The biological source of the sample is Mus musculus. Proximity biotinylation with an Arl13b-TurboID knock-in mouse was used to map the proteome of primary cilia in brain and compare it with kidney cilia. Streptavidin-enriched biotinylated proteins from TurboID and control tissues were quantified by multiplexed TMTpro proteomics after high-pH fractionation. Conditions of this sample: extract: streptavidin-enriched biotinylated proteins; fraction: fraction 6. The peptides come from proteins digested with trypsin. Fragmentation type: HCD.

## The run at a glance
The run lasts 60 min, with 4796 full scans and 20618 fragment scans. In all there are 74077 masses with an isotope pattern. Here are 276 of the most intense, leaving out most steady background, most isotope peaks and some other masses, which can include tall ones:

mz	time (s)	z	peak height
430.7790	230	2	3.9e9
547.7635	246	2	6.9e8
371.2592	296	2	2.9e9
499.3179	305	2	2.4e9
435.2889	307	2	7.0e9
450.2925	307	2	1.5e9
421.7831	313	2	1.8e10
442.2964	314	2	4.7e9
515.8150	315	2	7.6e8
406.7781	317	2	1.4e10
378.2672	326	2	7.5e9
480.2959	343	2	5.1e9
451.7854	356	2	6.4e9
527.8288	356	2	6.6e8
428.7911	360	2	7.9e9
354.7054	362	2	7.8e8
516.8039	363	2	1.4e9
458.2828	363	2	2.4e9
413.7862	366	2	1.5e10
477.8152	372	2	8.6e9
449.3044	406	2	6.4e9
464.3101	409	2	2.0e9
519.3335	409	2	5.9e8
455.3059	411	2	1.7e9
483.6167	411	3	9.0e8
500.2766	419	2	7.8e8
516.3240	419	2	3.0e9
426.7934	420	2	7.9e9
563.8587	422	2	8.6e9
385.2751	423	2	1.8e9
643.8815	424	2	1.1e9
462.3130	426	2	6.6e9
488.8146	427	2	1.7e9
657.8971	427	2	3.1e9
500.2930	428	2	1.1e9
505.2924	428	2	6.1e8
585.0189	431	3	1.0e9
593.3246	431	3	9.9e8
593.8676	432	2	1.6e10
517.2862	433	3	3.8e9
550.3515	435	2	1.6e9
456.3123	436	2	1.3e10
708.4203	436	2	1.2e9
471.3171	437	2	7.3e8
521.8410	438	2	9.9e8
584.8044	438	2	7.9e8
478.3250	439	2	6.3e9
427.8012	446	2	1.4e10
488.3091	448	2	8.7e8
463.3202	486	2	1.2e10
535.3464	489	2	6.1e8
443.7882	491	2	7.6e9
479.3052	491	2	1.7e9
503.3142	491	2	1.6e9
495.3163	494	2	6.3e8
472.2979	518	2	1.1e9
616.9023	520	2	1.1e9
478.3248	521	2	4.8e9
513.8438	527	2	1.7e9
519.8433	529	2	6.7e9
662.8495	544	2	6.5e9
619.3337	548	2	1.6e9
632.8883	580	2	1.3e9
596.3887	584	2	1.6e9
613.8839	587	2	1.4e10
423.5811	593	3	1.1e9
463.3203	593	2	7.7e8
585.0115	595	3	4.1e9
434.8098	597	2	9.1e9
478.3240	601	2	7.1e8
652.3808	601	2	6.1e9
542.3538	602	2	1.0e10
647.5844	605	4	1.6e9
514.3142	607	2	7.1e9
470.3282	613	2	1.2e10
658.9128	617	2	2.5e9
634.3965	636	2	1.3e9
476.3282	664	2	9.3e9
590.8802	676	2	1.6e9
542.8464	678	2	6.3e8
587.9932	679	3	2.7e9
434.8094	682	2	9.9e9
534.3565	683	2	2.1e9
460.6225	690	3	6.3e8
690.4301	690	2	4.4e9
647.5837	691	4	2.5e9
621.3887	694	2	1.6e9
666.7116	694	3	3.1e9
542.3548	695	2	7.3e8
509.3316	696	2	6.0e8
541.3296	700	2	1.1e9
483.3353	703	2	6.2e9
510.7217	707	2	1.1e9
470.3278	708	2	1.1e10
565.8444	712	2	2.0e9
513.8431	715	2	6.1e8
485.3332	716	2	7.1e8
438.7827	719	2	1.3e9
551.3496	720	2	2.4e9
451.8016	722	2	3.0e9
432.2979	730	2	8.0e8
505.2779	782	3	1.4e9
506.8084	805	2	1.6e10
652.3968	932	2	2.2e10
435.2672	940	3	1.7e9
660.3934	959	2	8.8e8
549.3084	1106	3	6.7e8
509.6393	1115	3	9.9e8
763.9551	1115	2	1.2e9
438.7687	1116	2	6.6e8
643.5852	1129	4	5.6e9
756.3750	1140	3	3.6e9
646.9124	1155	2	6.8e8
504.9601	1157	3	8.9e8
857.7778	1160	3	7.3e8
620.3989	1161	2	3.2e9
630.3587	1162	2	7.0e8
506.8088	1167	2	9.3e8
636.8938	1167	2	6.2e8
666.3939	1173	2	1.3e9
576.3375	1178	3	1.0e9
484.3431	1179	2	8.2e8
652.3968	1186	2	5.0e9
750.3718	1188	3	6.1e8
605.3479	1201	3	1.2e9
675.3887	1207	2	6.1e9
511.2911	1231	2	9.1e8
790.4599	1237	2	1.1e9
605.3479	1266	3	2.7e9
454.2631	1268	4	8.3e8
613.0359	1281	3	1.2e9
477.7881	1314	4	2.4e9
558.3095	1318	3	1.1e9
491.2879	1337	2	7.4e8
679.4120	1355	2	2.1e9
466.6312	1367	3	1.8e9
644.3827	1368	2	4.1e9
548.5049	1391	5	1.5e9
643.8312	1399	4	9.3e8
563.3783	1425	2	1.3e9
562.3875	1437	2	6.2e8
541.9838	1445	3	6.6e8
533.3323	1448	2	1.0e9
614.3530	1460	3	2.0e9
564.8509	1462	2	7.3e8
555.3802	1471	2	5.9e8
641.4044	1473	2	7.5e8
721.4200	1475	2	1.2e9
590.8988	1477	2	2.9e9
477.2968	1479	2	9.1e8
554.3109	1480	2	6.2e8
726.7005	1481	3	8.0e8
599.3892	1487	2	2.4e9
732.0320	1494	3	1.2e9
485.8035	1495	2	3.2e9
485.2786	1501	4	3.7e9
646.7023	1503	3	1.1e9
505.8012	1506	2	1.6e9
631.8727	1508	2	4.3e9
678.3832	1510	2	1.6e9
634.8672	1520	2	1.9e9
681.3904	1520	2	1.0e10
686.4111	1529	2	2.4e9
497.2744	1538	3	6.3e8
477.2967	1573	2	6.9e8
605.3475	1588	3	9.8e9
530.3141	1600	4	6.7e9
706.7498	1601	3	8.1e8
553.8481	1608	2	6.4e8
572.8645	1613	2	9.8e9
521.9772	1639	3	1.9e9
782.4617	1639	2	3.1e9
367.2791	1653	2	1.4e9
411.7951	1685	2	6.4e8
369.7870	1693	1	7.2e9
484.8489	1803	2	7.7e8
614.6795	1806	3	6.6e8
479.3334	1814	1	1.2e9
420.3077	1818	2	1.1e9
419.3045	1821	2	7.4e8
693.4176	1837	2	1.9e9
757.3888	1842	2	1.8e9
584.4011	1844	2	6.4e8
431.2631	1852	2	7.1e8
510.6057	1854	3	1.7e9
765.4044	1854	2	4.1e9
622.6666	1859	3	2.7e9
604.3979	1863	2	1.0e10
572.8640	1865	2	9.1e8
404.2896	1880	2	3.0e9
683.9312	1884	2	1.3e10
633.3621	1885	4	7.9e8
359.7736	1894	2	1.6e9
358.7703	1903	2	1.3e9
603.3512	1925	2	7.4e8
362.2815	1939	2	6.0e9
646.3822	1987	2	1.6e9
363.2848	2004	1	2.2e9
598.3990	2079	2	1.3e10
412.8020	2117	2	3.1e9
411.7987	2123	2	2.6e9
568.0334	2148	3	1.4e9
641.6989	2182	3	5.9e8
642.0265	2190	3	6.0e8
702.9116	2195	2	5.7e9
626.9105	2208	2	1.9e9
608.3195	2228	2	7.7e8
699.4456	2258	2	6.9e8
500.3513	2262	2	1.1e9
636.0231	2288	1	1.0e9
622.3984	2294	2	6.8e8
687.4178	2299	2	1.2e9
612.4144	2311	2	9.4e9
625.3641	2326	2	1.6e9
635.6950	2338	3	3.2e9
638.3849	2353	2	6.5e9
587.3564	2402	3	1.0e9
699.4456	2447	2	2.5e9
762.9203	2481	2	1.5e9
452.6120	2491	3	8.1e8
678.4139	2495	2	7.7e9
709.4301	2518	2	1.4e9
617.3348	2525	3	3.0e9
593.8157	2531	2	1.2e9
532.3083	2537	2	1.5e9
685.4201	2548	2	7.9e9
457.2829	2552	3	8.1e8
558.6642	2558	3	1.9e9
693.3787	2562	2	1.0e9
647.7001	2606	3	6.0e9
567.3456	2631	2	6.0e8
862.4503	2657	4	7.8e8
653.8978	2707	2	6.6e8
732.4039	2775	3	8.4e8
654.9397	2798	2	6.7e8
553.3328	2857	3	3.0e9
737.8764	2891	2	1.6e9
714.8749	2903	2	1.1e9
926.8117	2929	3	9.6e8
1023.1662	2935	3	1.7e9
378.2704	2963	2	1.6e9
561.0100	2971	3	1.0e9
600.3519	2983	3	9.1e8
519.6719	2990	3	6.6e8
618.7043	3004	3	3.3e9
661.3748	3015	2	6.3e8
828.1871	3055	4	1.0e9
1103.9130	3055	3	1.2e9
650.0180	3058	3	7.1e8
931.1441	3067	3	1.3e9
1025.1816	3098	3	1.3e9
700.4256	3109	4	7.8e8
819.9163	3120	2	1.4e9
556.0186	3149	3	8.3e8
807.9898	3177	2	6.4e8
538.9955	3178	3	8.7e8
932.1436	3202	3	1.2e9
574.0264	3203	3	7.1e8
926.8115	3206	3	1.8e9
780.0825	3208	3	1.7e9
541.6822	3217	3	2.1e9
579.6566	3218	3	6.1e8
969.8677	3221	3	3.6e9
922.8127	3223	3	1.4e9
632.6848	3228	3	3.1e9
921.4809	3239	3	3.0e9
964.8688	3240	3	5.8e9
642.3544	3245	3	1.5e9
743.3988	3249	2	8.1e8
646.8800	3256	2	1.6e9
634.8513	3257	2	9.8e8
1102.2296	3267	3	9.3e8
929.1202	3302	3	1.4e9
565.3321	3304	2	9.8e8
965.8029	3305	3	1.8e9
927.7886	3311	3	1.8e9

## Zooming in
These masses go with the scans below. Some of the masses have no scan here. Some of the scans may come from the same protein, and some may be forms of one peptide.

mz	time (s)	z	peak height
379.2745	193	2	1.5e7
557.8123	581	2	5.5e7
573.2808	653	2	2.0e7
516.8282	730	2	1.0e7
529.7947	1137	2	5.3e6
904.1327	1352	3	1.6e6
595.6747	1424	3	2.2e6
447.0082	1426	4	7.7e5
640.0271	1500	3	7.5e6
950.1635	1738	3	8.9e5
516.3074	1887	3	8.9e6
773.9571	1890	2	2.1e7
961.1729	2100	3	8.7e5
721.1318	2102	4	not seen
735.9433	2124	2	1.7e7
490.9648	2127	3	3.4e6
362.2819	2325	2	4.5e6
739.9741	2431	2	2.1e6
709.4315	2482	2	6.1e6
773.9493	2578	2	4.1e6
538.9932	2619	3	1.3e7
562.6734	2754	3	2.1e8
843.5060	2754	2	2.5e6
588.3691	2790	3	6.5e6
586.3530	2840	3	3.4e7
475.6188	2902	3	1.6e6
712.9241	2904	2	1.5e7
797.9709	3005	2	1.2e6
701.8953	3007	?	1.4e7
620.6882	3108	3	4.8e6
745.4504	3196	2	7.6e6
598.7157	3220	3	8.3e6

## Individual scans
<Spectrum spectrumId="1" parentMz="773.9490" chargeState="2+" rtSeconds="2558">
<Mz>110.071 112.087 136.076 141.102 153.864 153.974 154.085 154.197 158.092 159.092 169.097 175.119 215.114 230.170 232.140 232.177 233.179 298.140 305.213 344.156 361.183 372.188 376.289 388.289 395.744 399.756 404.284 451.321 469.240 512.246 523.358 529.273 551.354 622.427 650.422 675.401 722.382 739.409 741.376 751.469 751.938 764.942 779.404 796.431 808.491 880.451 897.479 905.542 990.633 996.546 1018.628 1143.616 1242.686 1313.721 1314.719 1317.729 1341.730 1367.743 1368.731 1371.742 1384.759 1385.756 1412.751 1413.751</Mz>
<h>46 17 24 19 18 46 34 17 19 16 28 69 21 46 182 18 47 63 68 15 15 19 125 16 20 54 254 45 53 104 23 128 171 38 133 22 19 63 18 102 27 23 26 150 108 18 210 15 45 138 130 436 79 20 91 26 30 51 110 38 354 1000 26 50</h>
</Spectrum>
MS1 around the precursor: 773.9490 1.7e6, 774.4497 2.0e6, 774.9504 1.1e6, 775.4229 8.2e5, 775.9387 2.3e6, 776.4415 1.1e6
Peaks accounted for:
m/z 175.119: y(1) +R
m/z 232.140: y(2) +G
m/z 361.183: y(3) +E
m/z 529.273: y(5) +PA
m/z 739.409: y(7) +PL
m/z 796.431: y(8) +G
m/z 897.479: y(9) +T
m/z 996.546: y(10) +V
m/z 1143.616: y(11) +F
m/z 404.284: b(1) +[+304.2071]-V
m/z 551.354: b(2) +F
m/z 650.422: b(3) +V
m/z 751.469: b(4) +T
m/z 808.491: b(5) +G
m/z 905.542: b(6) +P
m/z 1018.628: b(7) +L
m/z 158.092: y(1)-NH3
m/z 215.114: y(2)-NH3
m/z 344.156: y(3)-NH3
m/z 512.246: y(5)-NH3
m/z 722.382: y(7)-NH3
m/z 779.404: y(8)-NH3
m/z 880.451: y(9)-NH3
m/z 376.289: a(1)
m/z 523.358: a(2)
m/z 622.427: a(3)
m/z 990.633: a(7)
m/z 764.942: p-H2O^2+
m/z 141.102: int PA-CO
m/z 169.097: int PA
m/z 298.140: int PAE
m/z 112.087: imm(R-NH3)
m/z 305.213: intact tag
Suggested sequence: [+304.2071]-VFVTGPLPAEGR (confidence 0.99)

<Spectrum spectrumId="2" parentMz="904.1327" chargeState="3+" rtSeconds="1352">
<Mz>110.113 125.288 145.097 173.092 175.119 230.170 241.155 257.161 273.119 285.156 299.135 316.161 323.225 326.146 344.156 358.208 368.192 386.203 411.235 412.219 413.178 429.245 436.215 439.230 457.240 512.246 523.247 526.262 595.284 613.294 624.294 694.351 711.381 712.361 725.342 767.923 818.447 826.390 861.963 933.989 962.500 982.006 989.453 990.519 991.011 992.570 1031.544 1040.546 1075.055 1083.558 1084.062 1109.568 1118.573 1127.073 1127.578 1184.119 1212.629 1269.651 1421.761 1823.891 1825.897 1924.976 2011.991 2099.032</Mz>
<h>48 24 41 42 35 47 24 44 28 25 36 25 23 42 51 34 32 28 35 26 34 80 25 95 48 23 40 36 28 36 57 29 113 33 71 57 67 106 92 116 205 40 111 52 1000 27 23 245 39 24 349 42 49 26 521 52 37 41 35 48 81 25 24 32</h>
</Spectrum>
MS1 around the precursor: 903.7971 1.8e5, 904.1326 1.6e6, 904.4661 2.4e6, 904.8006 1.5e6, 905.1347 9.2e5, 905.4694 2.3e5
Peaks accounted for:
m/z 175.119: y(1) +R
m/z 436.215: y(4) +SSS
m/z 523.247: y(5) +S
m/z 624.294: y(6) +T
m/z 725.342: y(7) +T
m/z 826.390: y(8) +T
m/z 989.453: y(9) +Y
m/z 1421.761: y(10) +K[+304.2071]
m/z 711.381: y(10)^2+
m/z 767.923: y(11)^2+ +I
m/z 818.447: y(12)^2+ +T
m/z 861.963: y(13)^2+ +S
m/z 933.989: y(15)^2+ +GS
m/z 962.500: y(16)^2+ +G
m/z 991.011: y(17)^2+ +G
m/z 1040.546: y(18)^2+ +V
m/z 1084.062: y(19)^2+ +S
m/z 1127.578: y(20)^2+ +S
m/z 1184.119: y(21)^2+ +L
m/z 1212.629: y(22)^2+ +G
m/z 1269.651: y(24)^2+ +GG
m/z 173.092: b(2) +AT
m/z 344.156: b(5) +GGG
m/z 457.240: b(6) +L
m/z 982.006: y(17)-H2O^2+
m/z 1031.544: y(18)-H2O^2+
m/z 1075.055: y(19)-H2O^2+
m/z 1118.573: y(20)-H2O^2+
m/z 326.146: b(5)-H2O
m/z 439.230: b(6)-H2O
m/z 526.262: b(7)-H2O
m/z 613.294: b(8)-H2O
m/z 712.361: b(9)-H2O
m/z 145.097: a(2)
m/z 316.161: a(5)
m/z 429.245: a(6)
m/z 273.119: int TGGG
m/z 285.156: int GGGL
Suggested sequence: ATGGGLSSVGGGSSTIK[+304.2071]YTTTSSSSR (confidence 0.99)

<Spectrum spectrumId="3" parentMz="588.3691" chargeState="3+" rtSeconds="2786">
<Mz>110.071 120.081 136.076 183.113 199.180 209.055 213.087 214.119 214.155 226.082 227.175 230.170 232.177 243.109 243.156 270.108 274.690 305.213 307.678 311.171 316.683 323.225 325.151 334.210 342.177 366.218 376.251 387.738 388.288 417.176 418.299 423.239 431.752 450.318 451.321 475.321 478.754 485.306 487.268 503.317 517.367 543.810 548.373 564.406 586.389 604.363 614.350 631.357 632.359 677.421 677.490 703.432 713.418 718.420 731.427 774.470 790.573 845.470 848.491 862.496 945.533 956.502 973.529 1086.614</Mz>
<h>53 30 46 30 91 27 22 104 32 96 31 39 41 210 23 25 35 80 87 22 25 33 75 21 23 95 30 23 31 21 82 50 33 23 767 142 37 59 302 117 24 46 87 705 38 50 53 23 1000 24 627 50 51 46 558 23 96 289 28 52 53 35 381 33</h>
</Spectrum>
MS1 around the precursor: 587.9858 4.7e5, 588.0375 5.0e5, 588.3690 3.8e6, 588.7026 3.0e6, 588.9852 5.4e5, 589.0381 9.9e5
Peaks accounted for:
m/z 451.321: y(1) +K[+304.2071]
m/z 564.406: y(2) +I
m/z 677.490: y(3) +L
m/z 790.573: y(4) +I
m/z 503.317: b(2) +[+304.2071]-PT
m/z 632.359: b(3) +E
m/z 731.427: b(4) +V
m/z 845.470: b(5) +N
m/z 973.529: b(6) +Q
m/z 1086.614: b(7) +I
m/z 485.306: b(2)-H2O
m/z 614.350: b(3)-H2O
m/z 713.418: b(4)-H2O
m/z 956.502: b(6)-NH3
m/z 475.321: a(2)
m/z 604.363: a(3)
m/z 703.432: a(4)
m/z 945.533: a(6)
m/z 199.180: int IL-CO
m/z 214.119: int VN
m/z 227.175: int IL
m/z 243.109: int NQ
m/z 342.177: int VNQ
m/z 305.213: intact tag
Suggested sequence: [+304.2071]-PTEVNQILIK[+304.2071] (confidence 0.99)

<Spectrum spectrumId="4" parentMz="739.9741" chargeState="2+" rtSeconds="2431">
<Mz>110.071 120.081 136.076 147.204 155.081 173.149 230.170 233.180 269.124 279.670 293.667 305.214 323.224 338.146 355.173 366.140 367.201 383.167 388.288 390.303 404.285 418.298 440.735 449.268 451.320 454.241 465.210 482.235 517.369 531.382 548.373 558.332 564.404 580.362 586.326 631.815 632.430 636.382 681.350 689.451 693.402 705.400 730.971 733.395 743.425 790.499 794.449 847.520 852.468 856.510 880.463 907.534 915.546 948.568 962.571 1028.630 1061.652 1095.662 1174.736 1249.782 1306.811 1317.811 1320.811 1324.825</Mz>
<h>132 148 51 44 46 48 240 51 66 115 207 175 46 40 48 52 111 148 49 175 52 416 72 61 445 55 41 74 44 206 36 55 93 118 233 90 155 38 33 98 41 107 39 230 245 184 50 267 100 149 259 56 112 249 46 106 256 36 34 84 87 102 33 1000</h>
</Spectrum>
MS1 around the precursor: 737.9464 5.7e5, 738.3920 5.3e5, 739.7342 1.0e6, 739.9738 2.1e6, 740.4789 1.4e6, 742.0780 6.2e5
Peaks accounted for:
m/z 451.320: y(1) +K[+304.2071]
m/z 564.404: y(2) +I
m/z 790.499: y(4) +PE
m/z 847.520: y(5) +G
m/z 948.568: y(6) +T
m/z 1061.652: y(7) +I
m/z 418.298: b(1) +[+304.2071]-I
m/z 531.382: b(2) +I
m/z 632.430: b(3) +T
m/z 689.451: b(4) +G
m/z 915.546: b(6) +PE
m/z 1028.630: b(7) +I
m/z 390.303: a(1)
m/z 730.971: p-H2O^2+
m/z 305.214: intact tag
Suggested sequence: [+304.2071]-IITGPEIK[+304.2071] (confidence 0.99)

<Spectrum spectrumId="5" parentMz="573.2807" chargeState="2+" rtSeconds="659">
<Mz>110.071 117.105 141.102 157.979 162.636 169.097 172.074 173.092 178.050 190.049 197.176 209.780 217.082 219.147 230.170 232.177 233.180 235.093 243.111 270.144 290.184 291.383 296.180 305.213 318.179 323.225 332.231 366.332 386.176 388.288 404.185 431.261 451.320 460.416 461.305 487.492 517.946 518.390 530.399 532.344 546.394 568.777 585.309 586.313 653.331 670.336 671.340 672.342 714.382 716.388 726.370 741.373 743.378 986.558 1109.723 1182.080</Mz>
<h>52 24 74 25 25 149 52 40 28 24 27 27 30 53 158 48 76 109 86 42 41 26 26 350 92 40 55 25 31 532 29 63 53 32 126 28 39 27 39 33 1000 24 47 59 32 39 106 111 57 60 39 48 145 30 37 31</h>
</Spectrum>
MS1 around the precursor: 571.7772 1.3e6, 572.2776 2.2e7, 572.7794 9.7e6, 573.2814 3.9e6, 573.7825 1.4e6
Peaks accounted for: no ion series assigned
Suggested sequence: not identified

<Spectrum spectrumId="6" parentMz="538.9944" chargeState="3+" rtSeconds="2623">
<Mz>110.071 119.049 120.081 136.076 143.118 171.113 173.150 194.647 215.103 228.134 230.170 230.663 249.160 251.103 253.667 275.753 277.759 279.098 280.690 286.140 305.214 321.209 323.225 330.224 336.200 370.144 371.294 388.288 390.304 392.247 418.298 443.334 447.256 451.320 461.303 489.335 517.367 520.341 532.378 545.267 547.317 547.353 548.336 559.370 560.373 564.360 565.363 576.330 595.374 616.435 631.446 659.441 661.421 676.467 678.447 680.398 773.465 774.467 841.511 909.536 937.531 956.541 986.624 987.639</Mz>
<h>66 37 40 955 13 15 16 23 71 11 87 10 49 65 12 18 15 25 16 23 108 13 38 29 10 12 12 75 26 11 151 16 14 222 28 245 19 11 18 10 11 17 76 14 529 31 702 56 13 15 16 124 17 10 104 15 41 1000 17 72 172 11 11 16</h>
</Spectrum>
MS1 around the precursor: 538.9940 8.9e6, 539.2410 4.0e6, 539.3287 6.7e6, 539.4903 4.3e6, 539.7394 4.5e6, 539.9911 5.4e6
Peaks accounted for:
m/z 451.320: y(1) +K[+304.2071]
m/z 565.363: y(2) +N
m/z 678.447: y(3) +I
m/z 841.511: y(4) +Y
m/z 956.541: y(5) +D
m/z 418.298: b(1) +[+304.2071]-L
m/z 489.335: b(2) +A
m/z 560.373: b(3) +A
m/z 659.441: b(4) +V
m/z 774.467: b(5) +D
m/z 937.531: b(6) +Y
m/z 547.353: y(2)-H2O
m/z 548.336: y(2)-NH3
m/z 661.421: y(3)-NH3
m/z 390.304: a(1)
m/z 532.378: a(3)
m/z 631.446: a(4)
m/z 909.536: a(6)
m/z 143.118: int AV-CO
m/z 171.113: int AV
m/z 215.103: int VD
m/z 228.134: int IN
m/z 251.103: int DY-CO
m/z 279.098: int DY
m/z 286.140: int AVD
m/z 136.076: imm(Y)
m/z 305.214: intact tag
Suggested sequence: [+304.2071]-LAAVDYINK[+304.2071] (confidence 0.99)

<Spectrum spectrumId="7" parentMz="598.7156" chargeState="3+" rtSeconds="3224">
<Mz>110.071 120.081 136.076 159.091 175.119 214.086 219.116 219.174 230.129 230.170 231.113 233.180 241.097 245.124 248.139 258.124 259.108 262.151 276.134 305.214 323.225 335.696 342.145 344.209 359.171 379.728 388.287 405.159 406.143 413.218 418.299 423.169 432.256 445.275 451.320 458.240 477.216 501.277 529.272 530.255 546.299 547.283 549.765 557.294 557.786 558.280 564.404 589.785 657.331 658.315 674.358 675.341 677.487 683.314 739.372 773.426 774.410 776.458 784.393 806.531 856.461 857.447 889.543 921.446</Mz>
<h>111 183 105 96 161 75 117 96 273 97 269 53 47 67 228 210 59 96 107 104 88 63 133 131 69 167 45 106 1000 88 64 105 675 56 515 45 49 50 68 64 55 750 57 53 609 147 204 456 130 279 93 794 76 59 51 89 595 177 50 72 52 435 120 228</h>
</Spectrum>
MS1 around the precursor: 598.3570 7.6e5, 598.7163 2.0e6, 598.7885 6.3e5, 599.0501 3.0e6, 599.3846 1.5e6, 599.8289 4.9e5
Peaks accounted for:
m/z 451.320: y(1) +K[+304.2071]
m/z 564.404: y(2) +L
m/z 677.487: y(3) +I
m/z 806.531: y(4) +Q[+0.9840]
m/z 418.299: b(1) +[+304.2071]-L
m/z 776.458: b(4) +NMI
m/z 889.543: b(5) +L
m/z 305.214: intact tag
Suggested sequence: [+304.2071]-LNMILVQ[+0.9840]ILK[+304.2071] (confidence 0.70)

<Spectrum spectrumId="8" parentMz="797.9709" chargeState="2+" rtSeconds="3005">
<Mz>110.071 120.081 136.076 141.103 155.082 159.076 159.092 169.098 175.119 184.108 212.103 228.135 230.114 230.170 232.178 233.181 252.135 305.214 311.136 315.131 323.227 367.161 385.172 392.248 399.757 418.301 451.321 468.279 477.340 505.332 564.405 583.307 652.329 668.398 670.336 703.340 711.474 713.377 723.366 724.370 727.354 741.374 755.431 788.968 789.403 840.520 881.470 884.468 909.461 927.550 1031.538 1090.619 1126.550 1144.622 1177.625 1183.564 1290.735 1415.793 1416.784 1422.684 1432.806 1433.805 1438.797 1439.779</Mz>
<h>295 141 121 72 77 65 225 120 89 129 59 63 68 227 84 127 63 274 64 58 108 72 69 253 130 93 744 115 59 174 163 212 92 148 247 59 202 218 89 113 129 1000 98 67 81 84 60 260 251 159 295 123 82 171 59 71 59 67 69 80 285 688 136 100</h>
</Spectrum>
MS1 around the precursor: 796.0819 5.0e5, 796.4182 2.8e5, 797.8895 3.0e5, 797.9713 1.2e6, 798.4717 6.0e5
Peaks accounted for:
m/z 451.321: y(1) +K[+304.2071]
m/z 564.405: y(2) +L
m/z 711.474: y(3) +F
m/z 840.520: y(4) +E
m/z 927.550: y(5) +S
m/z 1090.619: y(6) +Y
m/z 392.248: b(1) +[+304.2071]-S
m/z 505.332: b(2) +I
m/z 668.398: b(3) +Y
m/z 755.431: b(4) +S
m/z 884.468: b(5) +E
m/z 1031.538: b(6) +F
m/z 1144.622: b(7) +L
m/z 477.340: a(2)
m/z 788.968: p-H2O^2+
m/z 120.081: imm(F)
m/z 136.076: imm(Y)
m/z 305.214: intact tag
Suggested sequence: [+304.2071]-SIYSEFLK[+304.2071] (confidence 0.99)

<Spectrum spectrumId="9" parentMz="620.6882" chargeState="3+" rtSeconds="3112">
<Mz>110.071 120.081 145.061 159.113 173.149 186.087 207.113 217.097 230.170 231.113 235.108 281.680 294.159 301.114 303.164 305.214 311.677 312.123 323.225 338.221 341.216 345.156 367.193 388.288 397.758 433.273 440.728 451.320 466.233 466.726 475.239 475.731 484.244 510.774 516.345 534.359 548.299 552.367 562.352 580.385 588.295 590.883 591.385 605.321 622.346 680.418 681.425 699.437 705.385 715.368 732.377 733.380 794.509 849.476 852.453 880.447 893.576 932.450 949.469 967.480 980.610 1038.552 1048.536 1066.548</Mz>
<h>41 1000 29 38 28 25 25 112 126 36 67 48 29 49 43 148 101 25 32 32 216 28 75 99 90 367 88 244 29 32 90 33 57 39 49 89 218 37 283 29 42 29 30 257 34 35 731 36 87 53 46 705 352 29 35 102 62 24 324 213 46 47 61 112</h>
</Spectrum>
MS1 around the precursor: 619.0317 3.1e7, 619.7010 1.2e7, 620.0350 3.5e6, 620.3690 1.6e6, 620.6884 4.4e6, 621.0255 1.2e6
Peaks accounted for: no ion series assigned
Suggested sequence: not identified

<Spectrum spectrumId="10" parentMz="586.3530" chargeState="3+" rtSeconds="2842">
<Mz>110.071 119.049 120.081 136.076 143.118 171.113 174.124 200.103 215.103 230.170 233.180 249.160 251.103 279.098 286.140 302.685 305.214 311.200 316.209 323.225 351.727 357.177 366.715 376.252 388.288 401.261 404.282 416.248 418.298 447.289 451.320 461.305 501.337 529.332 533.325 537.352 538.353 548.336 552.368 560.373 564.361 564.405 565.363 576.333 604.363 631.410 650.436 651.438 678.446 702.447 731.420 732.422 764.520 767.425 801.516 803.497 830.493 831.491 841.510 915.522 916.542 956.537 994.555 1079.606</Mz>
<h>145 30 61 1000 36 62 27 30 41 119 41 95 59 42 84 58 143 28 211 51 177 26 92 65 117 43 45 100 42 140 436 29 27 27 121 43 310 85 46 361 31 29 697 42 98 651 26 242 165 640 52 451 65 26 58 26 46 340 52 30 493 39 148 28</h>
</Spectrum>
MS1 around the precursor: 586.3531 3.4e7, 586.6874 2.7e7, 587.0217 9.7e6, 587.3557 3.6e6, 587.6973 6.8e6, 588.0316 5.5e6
Relative to scan 6, the neutral mass is about 142.08 Da heavier. Shared peaks include that scan's y(1), y(2), y(3), y(4) and y(5). Shifted by that mass: scan 6's b(1) to 560.373 (b(3) here), b(2) to 631.410 (b(4) here), b(3) to 702.447 (b(5) here), b(4) to 801.516 (b(6) here), b(5) to 916.542 (b(7) here).
Peaks accounted for:
m/z 451.320: y(1) +K[+304.2071]
m/z 565.363: y(2) +N
m/z 678.446: y(3) +I
m/z 841.510: y(4) +Y
m/z 956.537: y(5) +D
m/z 376.252: b(1) +[+304.2071]-A
m/z 447.289: b(2) +A
m/z 560.373: b(3) +L
m/z 631.410: b(4) +A
m/z 702.447: b(5) +A
m/z 801.516: b(6) +V
m/z 916.542: b(7) +D
m/z 1079.606: b(8) +Y
m/z 548.336: y(2)-NH3
m/z 143.118: int AV-CO
m/z 171.113: int AV
m/z 215.103: int VD
m/z 251.103: int DY-CO
m/z 279.098: int DY
m/z 286.140: int AVD
m/z 357.177: int AAVD
m/z 136.076: imm(Y)
m/z 305.214: intact tag
Suggested sequence: [+304.2071]-AALAAVDYINK[+304.2071] (confidence 0.99)

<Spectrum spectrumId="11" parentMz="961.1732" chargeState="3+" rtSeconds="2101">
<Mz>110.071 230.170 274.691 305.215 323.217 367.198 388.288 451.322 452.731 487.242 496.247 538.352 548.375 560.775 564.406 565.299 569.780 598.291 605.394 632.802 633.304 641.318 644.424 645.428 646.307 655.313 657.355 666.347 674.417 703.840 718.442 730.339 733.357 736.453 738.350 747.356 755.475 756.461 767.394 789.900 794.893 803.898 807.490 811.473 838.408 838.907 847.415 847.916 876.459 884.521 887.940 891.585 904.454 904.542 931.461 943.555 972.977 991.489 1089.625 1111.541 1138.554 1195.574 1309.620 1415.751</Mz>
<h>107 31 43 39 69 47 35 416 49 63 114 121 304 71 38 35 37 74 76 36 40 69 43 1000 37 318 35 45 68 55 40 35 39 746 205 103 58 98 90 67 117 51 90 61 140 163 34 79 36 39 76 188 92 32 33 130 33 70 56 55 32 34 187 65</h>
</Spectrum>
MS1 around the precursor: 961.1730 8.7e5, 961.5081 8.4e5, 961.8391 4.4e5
Peaks accounted for:
m/z 451.322: y(1) +K[+304.2071]
m/z 548.375: y(2) +P
m/z 274.691: y(2)^2+
m/z 645.428: y(3) +P
m/z 323.217: y(3)^2+
m/z 1089.625: y(7)
m/z 565.299: b(2) +[+304.2071]-ME
m/z 666.347: b(3) +T
m/z 767.394: b(4) +T
m/z 904.454: b(5) +H
m/z 452.731: b(5)^2+
m/z 991.489: b(6) +S
m/z 496.247: b(6)^2+
m/z 1138.554: b(7) +F
m/z 569.780: b(7)^2+
m/z 1195.574: b(8) +G
m/z 598.291: b(8)^2+
m/z 1309.620: b(9) +N
m/z 655.313: b(9)^2+
m/z 703.840: b(10)^2+ +P
m/z 747.356: b(11)^2+ +S
m/z 803.898: b(12)^2+ +I
m/z 847.415: b(13)^2+ +S
m/z 755.475: y(4)-H2O
m/z 756.461: y(4)-NH3
m/z 884.521: y(5)-NH3
m/z 487.242: b(6)-H2O^2+
m/z 560.775: b(7)-H2O^2+
m/z 646.307: b(9)-H2O^2+
m/z 738.350: b(11)-H2O^2+
m/z 794.893: b(12)-H2O^2+
m/z 838.408: b(13)-H2O^2+
m/z 838.907: b(13)-NH3^2+
m/z 887.940: b(14)-H2O^2+
m/z 931.461: b(15)-H2O^2+
m/z 876.459: a(5)
m/z 110.071: imm(H)
m/z 305.215: intact tag
Suggested sequence: [+304.2071]-METTHSFGNPSISVSTQQPPK[+304.2071] (confidence 0.99)

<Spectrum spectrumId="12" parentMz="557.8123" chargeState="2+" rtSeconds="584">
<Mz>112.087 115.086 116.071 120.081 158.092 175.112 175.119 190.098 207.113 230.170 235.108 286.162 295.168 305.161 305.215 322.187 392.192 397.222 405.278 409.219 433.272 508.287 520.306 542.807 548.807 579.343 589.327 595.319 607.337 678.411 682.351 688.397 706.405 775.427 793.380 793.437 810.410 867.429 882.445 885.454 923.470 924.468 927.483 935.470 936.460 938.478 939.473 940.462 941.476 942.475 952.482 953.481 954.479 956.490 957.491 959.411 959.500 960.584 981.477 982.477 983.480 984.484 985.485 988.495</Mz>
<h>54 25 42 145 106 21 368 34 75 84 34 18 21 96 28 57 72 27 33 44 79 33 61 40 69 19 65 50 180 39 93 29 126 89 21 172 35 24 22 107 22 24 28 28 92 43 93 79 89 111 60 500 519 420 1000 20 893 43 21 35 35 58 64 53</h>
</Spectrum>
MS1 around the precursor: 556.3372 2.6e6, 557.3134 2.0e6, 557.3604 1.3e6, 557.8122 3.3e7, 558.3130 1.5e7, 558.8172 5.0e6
Peaks accounted for:
m/z 175.119: y(1) +R
m/z 322.187: y(2) +F
m/z 409.219: y(3) +S
m/z 508.287: y(4) +V
m/z 595.319: y(5) +S
m/z 682.351: y(6) +S
m/z 433.272: b(1) +[+304.2071]-Q
m/z 520.306: b(2) +S
m/z 607.337: b(3) +S
m/z 706.405: b(4) +V
m/z 793.437: b(5) +S
m/z 158.092: y(1)-NH3
m/z 305.161: y(2)-NH3
m/z 392.192: y(3)-NH3
m/z 589.327: b(3)-H2O
m/z 688.397: b(4)-H2O
m/z 775.427: b(5)-H2O
m/z 405.278: a(1)
m/z 579.343: a(3)
m/z 678.411: a(4)
m/z 548.807: p-H2O^2+
m/z 112.087: imm(R-NH3)
m/z 120.081: imm(F)
m/z 305.215: intact tag
Suggested sequence: [+304.2071]-QSSVSFR (confidence 0.99)

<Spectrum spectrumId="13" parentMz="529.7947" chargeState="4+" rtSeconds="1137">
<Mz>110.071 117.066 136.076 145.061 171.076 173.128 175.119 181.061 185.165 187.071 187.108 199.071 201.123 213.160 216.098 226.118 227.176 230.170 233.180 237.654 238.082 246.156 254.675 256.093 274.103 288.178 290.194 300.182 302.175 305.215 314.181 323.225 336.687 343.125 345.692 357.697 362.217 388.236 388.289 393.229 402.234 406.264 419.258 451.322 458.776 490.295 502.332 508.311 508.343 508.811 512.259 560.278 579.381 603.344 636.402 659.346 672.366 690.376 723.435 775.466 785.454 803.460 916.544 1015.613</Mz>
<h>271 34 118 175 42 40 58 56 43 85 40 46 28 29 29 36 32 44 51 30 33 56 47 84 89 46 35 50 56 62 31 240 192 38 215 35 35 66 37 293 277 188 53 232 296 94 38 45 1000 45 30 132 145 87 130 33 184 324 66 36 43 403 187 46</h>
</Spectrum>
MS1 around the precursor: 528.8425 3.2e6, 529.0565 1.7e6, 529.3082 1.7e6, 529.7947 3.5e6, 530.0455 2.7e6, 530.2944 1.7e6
Peaks accounted for:
m/z 451.322: y(1) +K[+304.2071]
m/z 508.343: y(2) +G
m/z 254.675: y(2)^2+
m/z 579.381: y(3) +A
m/z 290.194: y(3)^2+
m/z 636.402: y(4) +G
m/z 723.435: y(5) +S
m/z 362.217: y(5)^2+
m/z 216.098: int SGA
m/z 256.093: int SGE-H2O
m/z 274.103: int SGE
m/z 305.215: intact tag
Suggested sequence: [+304.2071]-RDQAVMISGESGAGK[+304.2071] via the M+2 peak (confidence 0.80)

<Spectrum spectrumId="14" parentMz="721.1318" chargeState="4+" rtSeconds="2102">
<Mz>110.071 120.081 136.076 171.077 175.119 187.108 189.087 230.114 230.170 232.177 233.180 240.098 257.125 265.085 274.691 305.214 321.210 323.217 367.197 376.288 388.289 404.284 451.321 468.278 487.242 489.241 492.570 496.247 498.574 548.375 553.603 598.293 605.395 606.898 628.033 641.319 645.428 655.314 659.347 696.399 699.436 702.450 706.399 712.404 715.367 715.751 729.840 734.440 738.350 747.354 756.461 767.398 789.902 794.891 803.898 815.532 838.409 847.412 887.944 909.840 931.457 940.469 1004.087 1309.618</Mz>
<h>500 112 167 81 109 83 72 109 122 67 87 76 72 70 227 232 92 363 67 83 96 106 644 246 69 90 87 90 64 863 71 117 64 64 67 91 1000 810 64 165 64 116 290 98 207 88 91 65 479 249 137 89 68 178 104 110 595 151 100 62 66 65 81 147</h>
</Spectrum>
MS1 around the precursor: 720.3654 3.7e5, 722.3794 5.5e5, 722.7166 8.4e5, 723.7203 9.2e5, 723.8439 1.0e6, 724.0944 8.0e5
The same neutral mass as scan 11, at another charge and at about the same time. Shared peaks include that scan's b(11)^2+, b(12)^2+, b(13)^2+, y(1), y(2), y(2)^2+, y(3) and y(3)^2+.
Peaks accounted for:
m/z 451.321: y(1) +K[+304.2071]
m/z 548.375: y(2) +P
m/z 274.691: y(2)^2+
m/z 645.428: y(3) +P
m/z 323.217: y(3)^2+
m/z 767.398: b(4)
m/z 496.247: b(6)^2+ +HS
m/z 598.293: b(8)^2+ +FG
m/z 1309.618: b(9) +N
m/z 655.314: b(9)^2+
m/z 747.354: b(11)^2+ +PS
m/z 803.898: b(12)^2+ +I
m/z 847.412: b(13)^2+ +S
m/z 940.469: b(15)^2+ +VS
m/z 756.461: y(4)-NH3
m/z 487.242: b(6)-H2O^2+
m/z 738.350: b(11)-H2O^2+
m/z 794.891: b(12)-H2O^2+
m/z 838.409: b(13)-H2O^2+
m/z 887.944: b(14)-H2O^2+
m/z 931.457: b(15)-H2O^2+
m/z 171.077: int ST-H2O
m/z 187.108: int SV
m/z 189.087: int ST
m/z 230.114: int TQ
m/z 257.125: int QQ
m/z 110.071: imm(H)
m/z 120.081: imm(F)
m/z 305.214: intact tag
Suggested sequence: [+304.2071]-METTHSFGNPSISVSTQQPPK[+304.2071] (confidence 0.99)

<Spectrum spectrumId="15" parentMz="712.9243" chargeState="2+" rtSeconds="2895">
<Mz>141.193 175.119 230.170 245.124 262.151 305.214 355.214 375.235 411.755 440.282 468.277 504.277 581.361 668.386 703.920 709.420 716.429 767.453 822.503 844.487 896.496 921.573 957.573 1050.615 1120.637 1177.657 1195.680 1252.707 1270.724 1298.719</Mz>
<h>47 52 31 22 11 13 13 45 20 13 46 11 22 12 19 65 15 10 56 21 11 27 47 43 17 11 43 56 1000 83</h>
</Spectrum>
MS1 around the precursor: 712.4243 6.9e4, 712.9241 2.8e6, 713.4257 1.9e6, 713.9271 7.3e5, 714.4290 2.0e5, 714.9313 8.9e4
Peaks accounted for:
m/z 175.119: y(1) +R
m/z 262.151: y(2) +S
m/z 375.235: y(3) +I
m/z 504.277: y(4) +E
m/z 716.429: y(6) +LV
m/z 844.487: y(7) +Q
m/z 957.573: y(8) +L
m/z 468.277: b(1) +[+304.2071]-Y
m/z 581.361: b(2) +L
m/z 709.420: b(3) +Q
m/z 822.503: b(4) +L
m/z 921.573: b(5) +V
m/z 1050.615: b(6) +E
m/z 245.124: y(2)-NH3
m/z 440.282: a(1)
m/z 703.920: p-H2O^2+
m/z 305.214: intact tag
Suggested sequence: [+304.2071]-YLQLVEISR (confidence 0.99)

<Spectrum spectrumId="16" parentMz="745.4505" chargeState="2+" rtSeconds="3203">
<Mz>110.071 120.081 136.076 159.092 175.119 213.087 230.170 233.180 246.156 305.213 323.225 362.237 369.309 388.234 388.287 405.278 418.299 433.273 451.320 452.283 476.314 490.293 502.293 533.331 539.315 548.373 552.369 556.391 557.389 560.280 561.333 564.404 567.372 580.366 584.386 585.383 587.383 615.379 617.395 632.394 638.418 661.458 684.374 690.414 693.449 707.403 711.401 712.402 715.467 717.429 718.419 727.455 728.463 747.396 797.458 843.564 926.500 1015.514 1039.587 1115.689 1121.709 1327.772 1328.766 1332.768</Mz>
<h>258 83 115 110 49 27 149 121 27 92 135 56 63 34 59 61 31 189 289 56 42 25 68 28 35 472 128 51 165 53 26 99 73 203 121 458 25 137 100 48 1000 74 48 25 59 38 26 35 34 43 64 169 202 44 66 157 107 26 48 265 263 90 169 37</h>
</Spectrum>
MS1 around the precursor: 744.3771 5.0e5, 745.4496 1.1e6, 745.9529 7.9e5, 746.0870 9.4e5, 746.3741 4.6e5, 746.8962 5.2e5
Peaks accounted for:
m/z 451.320: y(1) +K[+304.2071]
m/z 564.404: y(2) +I
m/z 693.449: y(3) +E
m/z 452.283: b(1) +[+304.2071]-F
m/z 684.374: b(3) +TM
m/z 797.458: b(4) +I
m/z 926.500: b(5) +E
m/z 1039.587: b(6) +I
m/z 120.081: imm(F)
m/z 305.213: intact tag
Suggested sequence: [+304.2071]-FTMIEIK[+304.2071] (confidence 0.90)

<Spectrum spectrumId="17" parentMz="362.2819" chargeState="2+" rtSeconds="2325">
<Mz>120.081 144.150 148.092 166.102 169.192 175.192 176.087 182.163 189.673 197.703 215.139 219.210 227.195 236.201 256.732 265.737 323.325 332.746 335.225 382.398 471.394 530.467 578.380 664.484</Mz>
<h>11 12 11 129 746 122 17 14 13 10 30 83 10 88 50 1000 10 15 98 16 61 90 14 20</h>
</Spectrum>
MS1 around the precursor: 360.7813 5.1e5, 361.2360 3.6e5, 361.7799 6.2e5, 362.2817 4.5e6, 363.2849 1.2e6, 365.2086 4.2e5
Peaks accounted for: no ion series assigned
Suggested sequence: none found

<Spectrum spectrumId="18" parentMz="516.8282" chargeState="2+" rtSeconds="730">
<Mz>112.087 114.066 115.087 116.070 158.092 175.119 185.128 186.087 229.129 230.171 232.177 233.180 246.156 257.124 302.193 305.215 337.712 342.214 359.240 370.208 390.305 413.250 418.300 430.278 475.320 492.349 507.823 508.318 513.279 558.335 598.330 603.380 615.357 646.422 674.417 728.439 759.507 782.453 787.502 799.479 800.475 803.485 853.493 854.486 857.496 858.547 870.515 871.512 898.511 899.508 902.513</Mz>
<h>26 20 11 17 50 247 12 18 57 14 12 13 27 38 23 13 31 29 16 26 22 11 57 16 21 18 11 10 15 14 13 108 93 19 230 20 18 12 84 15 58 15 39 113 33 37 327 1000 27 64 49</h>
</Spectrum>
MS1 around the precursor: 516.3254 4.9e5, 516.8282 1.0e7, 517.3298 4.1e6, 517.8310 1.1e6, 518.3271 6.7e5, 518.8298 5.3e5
Peaks accounted for:
m/z 175.119: y(1) +R
m/z 246.156: y(2) +A
m/z 359.240: y(3) +I
m/z 430.278: y(4) +A
m/z 558.335: y(5) +Q
m/z 615.357: y(6) +G
m/z 418.300: b(1) +[+304.2071]-I
m/z 475.320: b(2) +G
m/z 603.380: b(3) +Q
m/z 674.417: b(4) +A
m/z 787.502: b(5) +I
m/z 858.547: b(6) +A
m/z 158.092: y(1)-NH3
m/z 229.129: y(2)-NH3
m/z 342.214: y(3)-NH3
m/z 413.250: y(4)-NH3
m/z 598.330: y(6)-NH3
m/z 390.305: a(1)
m/z 646.422: a(4)
m/z 759.507: a(5)
m/z 507.823: p-H2O^2+
m/z 508.318: p-NH3^2+
m/z 257.124: int GQA
m/z 370.208: int GQAI
m/z 112.087: imm(R-NH3)
m/z 305.215: intact tag
Suggested sequence: [+304.2071]-IGQAIAR (confidence 0.99)

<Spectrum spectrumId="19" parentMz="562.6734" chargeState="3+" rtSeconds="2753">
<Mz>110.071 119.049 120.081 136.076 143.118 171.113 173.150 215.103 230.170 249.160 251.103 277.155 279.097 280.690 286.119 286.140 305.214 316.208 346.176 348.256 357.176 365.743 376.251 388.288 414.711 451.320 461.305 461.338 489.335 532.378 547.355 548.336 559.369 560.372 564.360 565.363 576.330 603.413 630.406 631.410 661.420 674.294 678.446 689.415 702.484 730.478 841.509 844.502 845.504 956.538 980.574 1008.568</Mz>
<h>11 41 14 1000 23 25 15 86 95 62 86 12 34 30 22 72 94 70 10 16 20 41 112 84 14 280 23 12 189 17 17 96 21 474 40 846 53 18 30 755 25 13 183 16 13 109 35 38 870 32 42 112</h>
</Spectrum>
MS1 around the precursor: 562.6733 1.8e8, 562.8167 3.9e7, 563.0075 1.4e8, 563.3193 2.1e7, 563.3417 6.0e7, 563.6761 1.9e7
Compared with scan 6, the neutral mass is about 71.04 Da heavier. Shared peaks include scan 6's y(1), y(2), y(3), y(4) and y(5). Shifted by that mass: that scan's b(1) to 489.335 (b(2) here), b(2) to 560.372 (b(3) here), b(3) to 631.410 (b(4) here), b(4) to 730.478 (b(5) here), b(5) to 845.504 (b(6) here).
Peaks accounted for:
m/z 451.320: y(1) +K[+304.2071]
m/z 565.363: y(2) +N
m/z 678.446: y(3) +I
m/z 841.509: y(4) +Y
m/z 956.538: y(5) +D
m/z 376.251: b(1) +[+304.2071]-A
m/z 489.335: b(2) +L
m/z 560.372: b(3) +A
m/z 631.410: b(4) +A
m/z 730.478: b(5) +V
m/z 845.504: b(6) +D
m/z 1008.568: b(7) +Y
m/z 547.355: y(2)-H2O
m/z 548.336: y(2)-NH3
m/z 661.420: y(3)-NH3
m/z 348.256: a(1)
m/z 461.338: a(2)
m/z 532.378: a(3)
m/z 603.413: a(4)
m/z 702.484: a(5)
m/z 980.574: a(7)
m/z 143.118: int AV-CO
m/z 171.113: int AV
m/z 215.103: int VD
m/z 249.160: int YI-CO
m/z 251.103: int DY-CO
m/z 277.155: int YI
m/z 279.097: int DY
m/z 286.140: int AVD
m/z 357.176: int AAVD
m/z 136.076: imm(Y)
m/z 305.214: intact tag
Suggested sequence: [+304.2071]-ALAAVDYINK[+304.2071] (confidence 0.99)

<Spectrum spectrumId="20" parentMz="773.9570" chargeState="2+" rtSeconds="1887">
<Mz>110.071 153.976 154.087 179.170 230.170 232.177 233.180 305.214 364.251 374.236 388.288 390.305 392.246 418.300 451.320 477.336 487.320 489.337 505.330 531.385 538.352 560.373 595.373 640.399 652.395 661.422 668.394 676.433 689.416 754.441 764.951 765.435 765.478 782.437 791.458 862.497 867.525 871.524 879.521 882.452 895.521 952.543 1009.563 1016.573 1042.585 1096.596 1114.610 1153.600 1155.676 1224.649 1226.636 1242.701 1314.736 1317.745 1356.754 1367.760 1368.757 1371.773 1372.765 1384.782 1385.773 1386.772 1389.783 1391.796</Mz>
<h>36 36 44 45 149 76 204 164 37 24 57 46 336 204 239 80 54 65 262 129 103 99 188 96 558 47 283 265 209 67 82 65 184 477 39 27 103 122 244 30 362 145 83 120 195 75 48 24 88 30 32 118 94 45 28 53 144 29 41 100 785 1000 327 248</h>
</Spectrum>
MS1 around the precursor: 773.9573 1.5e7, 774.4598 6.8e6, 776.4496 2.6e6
Peaks accounted for:
m/z 451.320: y(1) +K[+304.2071]
m/z 538.352: y(2) +S
m/z 595.373: y(3) +G
m/z 652.395: y(4) +G
m/z 765.478: y(5) +L
m/z 879.521: y(6) +N
m/z 1042.585: y(7) +Y
m/z 1155.676: y(8) +L
m/z 392.246: b(1) +[+304.2071]-S
m/z 505.330: b(2) +L
m/z 668.394: b(3) +Y
m/z 782.437: b(4) +N
m/z 895.521: b(5) +L
m/z 952.543: b(6) +G
m/z 1009.563: b(7) +G
m/z 1096.596: b(8) +S
m/z 374.236: y(5)-H2O^2+
m/z 862.497: y(6)-NH3
m/z 487.320: b(2)-H2O
m/z 364.251: a(1)
m/z 477.336: a(2)
m/z 640.399: a(3)
m/z 754.441: a(4)
m/z 867.525: a(5)
m/z 764.951: p-H2O^2+
m/z 305.214: intact tag
Suggested sequence: [+304.2071]-SLYNLGGSK[+304.2071] (confidence 0.99)

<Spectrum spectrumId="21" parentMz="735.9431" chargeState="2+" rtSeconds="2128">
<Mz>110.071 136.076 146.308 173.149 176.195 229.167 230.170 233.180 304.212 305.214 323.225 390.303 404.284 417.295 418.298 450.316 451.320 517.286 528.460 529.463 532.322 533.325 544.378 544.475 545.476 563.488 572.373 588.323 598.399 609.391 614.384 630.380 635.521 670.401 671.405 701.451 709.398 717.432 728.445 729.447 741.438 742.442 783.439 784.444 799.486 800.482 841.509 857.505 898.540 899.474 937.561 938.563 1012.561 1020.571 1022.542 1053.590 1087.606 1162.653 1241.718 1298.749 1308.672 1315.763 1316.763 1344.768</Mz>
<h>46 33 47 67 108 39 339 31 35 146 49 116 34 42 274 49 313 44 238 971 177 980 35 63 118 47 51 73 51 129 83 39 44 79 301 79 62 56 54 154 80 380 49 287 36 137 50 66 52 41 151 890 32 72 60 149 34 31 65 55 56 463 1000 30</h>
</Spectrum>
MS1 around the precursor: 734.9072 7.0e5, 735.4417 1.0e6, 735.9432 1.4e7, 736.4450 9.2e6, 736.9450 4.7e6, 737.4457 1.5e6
Peaks accounted for:
m/z 451.320: y(1) +K[+304.2071]
m/z 614.384: y(2) +Y
m/z 671.405: y(3) +G
m/z 742.442: y(4) +A
m/z 841.509: y(5) +V
m/z 938.563: y(6) +P
m/z 1053.590: y(7) +D
m/z 418.298: b(1) +[+304.2071]-L
m/z 533.325: b(2) +D
m/z 630.380: b(3) +P
m/z 729.447: b(4) +V
m/z 800.482: b(5) +A
m/z 857.505: b(6) +G
m/z 1020.571: b(7) +Y
m/z 390.303: a(1)
m/z 701.451: a(4)
m/z 136.076: imm(Y)
m/z 305.214: intact tag
Suggested sequence: [+304.2071]-LDPVAGYK[+304.2071] (confidence 0.99)

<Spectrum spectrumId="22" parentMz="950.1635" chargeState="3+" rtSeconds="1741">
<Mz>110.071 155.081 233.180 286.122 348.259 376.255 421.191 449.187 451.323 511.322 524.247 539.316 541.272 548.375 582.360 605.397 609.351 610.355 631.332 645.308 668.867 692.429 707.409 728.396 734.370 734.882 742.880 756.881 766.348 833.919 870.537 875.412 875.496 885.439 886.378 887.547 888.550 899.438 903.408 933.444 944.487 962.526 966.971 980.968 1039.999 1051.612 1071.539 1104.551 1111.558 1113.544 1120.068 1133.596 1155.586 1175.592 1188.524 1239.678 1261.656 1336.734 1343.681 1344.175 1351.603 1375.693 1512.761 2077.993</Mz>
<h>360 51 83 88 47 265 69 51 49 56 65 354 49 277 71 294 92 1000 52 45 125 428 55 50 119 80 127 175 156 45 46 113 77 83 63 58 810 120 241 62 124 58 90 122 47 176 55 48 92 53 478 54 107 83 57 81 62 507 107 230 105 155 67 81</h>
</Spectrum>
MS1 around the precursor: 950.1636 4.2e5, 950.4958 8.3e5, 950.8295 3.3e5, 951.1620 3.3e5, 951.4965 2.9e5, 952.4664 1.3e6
Peaks accounted for:
m/z 451.323: y(1) +K[+304.2071]
m/z 548.375: y(2) +P
m/z 605.397: y(3) +G
m/z 692.429: y(4) +S
m/z 888.550: y(6) +PV
m/z 1051.612: y(7) +Y
m/z 1239.678: y(9) +GM
m/z 1336.734: y(10) +P
m/z 668.867: y(10)^2+
m/z 1071.539: y(18)^2+
m/z 1120.068: y(19)^2+ +P
m/z 1155.586: y(20)^2+ +A
m/z 376.255: b(1) +[+304.2071]-A
m/z 539.316: b(2) +Y
m/z 610.355: b(3) +A
m/z 707.409: b(4) +P
m/z 875.496: b(6) +PA
m/z 962.526: b(7) +S
m/z 1133.596: b(9) +GN
m/z 1261.656: b(10) +Q
m/z 1375.693: b(11) +N
m/z 1512.761: b(12) +H
m/z 756.881: b(12)^2+
m/z 833.919: b(14)^2+ +PG
m/z 899.438: b(15)^2+ +M
m/z 980.968: b(16)^2+ +Y
m/z 870.537: y(6)-H2O
m/z 728.396: y(11)-H2O^2+
m/z 1111.558: y(19)-NH3^2+
m/z 1113.544: b(19)-H2O^2+
m/z 348.259: a(1)
m/z 511.322: a(2)
m/z 582.360: a(3)
m/z 944.487: p-NH3^3+
m/z 155.081: int PG
m/z 286.122: int PGM
m/z 449.187: int PGMY
m/z 524.247: int PPASGN
m/z 645.308: int PGMYPV
m/z 110.071: imm(H)
Suggested sequence: [+304.2071]-AYAPPASGNQNHPGMYPVSGPK[+304.2071] (confidence 0.99)

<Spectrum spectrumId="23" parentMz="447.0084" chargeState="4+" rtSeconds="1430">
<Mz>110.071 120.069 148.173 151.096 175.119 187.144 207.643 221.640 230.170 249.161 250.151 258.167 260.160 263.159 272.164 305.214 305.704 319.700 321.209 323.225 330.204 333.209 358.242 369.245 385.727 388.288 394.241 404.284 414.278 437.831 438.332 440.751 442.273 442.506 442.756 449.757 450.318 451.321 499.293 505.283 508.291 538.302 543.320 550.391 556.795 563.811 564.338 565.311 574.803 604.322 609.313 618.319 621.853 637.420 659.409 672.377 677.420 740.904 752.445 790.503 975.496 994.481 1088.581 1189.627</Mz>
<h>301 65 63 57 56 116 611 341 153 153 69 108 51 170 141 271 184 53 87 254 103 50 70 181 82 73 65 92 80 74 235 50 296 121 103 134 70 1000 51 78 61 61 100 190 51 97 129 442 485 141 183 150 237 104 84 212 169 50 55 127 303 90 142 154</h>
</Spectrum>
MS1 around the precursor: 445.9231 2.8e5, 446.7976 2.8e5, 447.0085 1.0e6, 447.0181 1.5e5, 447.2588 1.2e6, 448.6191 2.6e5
Peaks accounted for:
m/z 451.321: y(1) +K[+304.2071]
m/z 550.391: y(2) +V
m/z 637.420: y(3) +S
m/z 508.291: y(6)^2+ +QID[+21.9819]
m/z 565.311: y(7)^2+ +N
m/z 621.853: y(8)^2+ +L
m/z 672.377: y(9)^2+ +T
m/z 442.273: b(1) +[+304.2071]-H
m/z 221.640: b(1)^2+
m/z 543.320: b(2) +T
m/z 272.164: b(2)^2+
m/z 385.727: b(4)^2+ +LN
m/z 449.757: b(5)^2+ +Q
m/z 574.803: b(7)^2+ +ID[+21.9819]
m/z 618.319: b(8)^2+ +S
m/z 556.795: y(7)-NH3^2+
m/z 263.159: b(2)-H2O^2+
m/z 319.700: b(3)-H2O^2+
m/z 440.751: b(5)-H2O^2+
m/z 609.313: b(8)-H2O^2+
m/z 414.278: a(1)
m/z 442.506: p-H2O^4+
m/z 442.756: p-NH3^4+
m/z 110.071: imm(H)
m/z 305.214: intact tag
Suggested sequence: [+304.2071]-HTLNQIDSVK[+304.2071] + a sodium ion in place of a proton (+21.982 Da) (site open) (confidence 0.90)

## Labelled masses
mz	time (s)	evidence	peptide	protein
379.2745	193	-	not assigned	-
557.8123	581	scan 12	[+304.2071]-QSSVSFR	KRT5 of Homo sapiens (or a close relative), a contaminant
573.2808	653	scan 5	not assigned	-
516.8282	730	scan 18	[+304.2071]-IGQAIAR	Grhpr
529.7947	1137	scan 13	[+304.2071]-RDQAVMISGESGAGK[+304.2071] via the M+2 peak (uncertain)	Myo1c, if the peptide is right
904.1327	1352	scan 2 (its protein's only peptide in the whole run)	ATGGGLSSVGGGSSTIK[+304.2071]YTTTSSSSR	KRT6B of Homo sapiens (or a close relative), a contaminant (rests on one peptide)
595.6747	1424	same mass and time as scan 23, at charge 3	[+304.2071]-HTLNQIDSVK[+304.2071] + a sodium ion in place of a proton (+21.982 Da) (site open)	AHSG of Bos taurus, a contaminant
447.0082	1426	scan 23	[+304.2071]-HTLNQIDSVK[+304.2071] and a sodium ion in place of a proton (+21.982 Da), position not fixed by the fragments	AHSG of Bos taurus, a contaminant
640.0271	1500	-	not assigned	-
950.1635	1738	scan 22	[+304.2071]-AYAPPASGNQNHPGMYPVSGPK[+304.2071]	Lpp
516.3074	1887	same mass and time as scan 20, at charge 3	[+304.2071]-SLYNLGGSK[+304.2071]	KRT5 of Homo sapiens (or a close relative), a contaminant
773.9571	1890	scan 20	[+304.2071]-SLYNLGGSK[+304.2071]	KRT5 of Homo sapiens (or a close relative), a contaminant
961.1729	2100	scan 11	[+304.2071]-METTHSFGNPSISVSTQQPPK[+304.2071]	Lpp
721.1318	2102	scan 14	[+304.2071]-METTHSFGNPSISVSTQQPPK[+304.2071]	Lpp
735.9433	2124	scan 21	[+304.2071]-LDPVAGYK[+304.2071]	AHSG of Bos taurus, a contaminant
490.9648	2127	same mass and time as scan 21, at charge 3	[+304.2071]-LDPVAGYK[+304.2071]	AHSG of Bos taurus, a contaminant
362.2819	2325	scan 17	not assigned	-
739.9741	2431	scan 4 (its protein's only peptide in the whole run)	[+304.2071]-IITGPEIK[+304.2071]	Postn (rests on one peptide)
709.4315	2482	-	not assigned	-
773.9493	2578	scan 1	[+304.2071]-VFVTGPLPAEGR	Grhpr
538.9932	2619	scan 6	[+304.2071]-LAAVDYINK[+304.2071]	AHSG of Bos taurus, a contaminant
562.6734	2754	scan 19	[+304.2071]-ALAAVDYINK[+304.2071]	AHSG of Bos taurus, a contaminant
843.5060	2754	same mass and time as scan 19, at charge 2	[+304.2071]-ALAAVDYINK[+304.2071]	AHSG of Bos taurus, a contaminant
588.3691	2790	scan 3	[+304.2071]-PTEVNQILIK[+304.2071]	Ephx2
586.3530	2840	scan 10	[+304.2071]-AALAAVDYINK[+304.2071]	AHSG of Bos taurus, a contaminant
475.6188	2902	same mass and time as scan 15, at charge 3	[+304.2071]-YLQLVEISR	AHSG of Bos taurus, a contaminant
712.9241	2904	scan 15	[+304.2071]-YLQLVEISR	AHSG of Bos taurus, a contaminant
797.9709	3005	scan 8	[+304.2071]-SIYSEFLK[+304.2071]	Aldh8a1
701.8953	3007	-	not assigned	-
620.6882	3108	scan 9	not assigned	-
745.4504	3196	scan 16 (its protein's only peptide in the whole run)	[+304.2071]-FTMIEIK[+304.2071]	Arhgap24 (rests on one peptide)
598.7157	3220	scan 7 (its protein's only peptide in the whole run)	[+304.2071]-LNMILVQ[+0.9840]ILK[+304.2071] (uncertain)	Xpo1, if the peptide is right (rests on one peptide)

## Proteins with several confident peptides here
- Scans 1 and 18: 2 peptides of Glyoxylate reductase/hydroxypyruvate reductase (Grhpr, Q91Z53). These scans cover residues 9-20 and 164-170 of its 328 residues.
- Scans 6, 10, 15, 19, 21 and 23: 6 peptides of Alpha-2-HS-glycoprotein (AHSG, P12763, Bos taurus), a common contaminant. These scans cover residues 21-28, 40-50, 58-67 and 179-187 of its 359 residues.
- Scans 11, 14 and 22: 2 peptides of Lipoma-preferred partner homolog (Lpp, Q8BFW7). These scans cover residues 23-43 and 332-353 of its 613 residues.
- Scans 12 and 20: 2 peptides of Keratin, type II cytoskeletal 5 (KRT5, P13647, Homo sapiens), a common contaminant. These scans cover residues 4-10 and 64-72 of its 590 residues.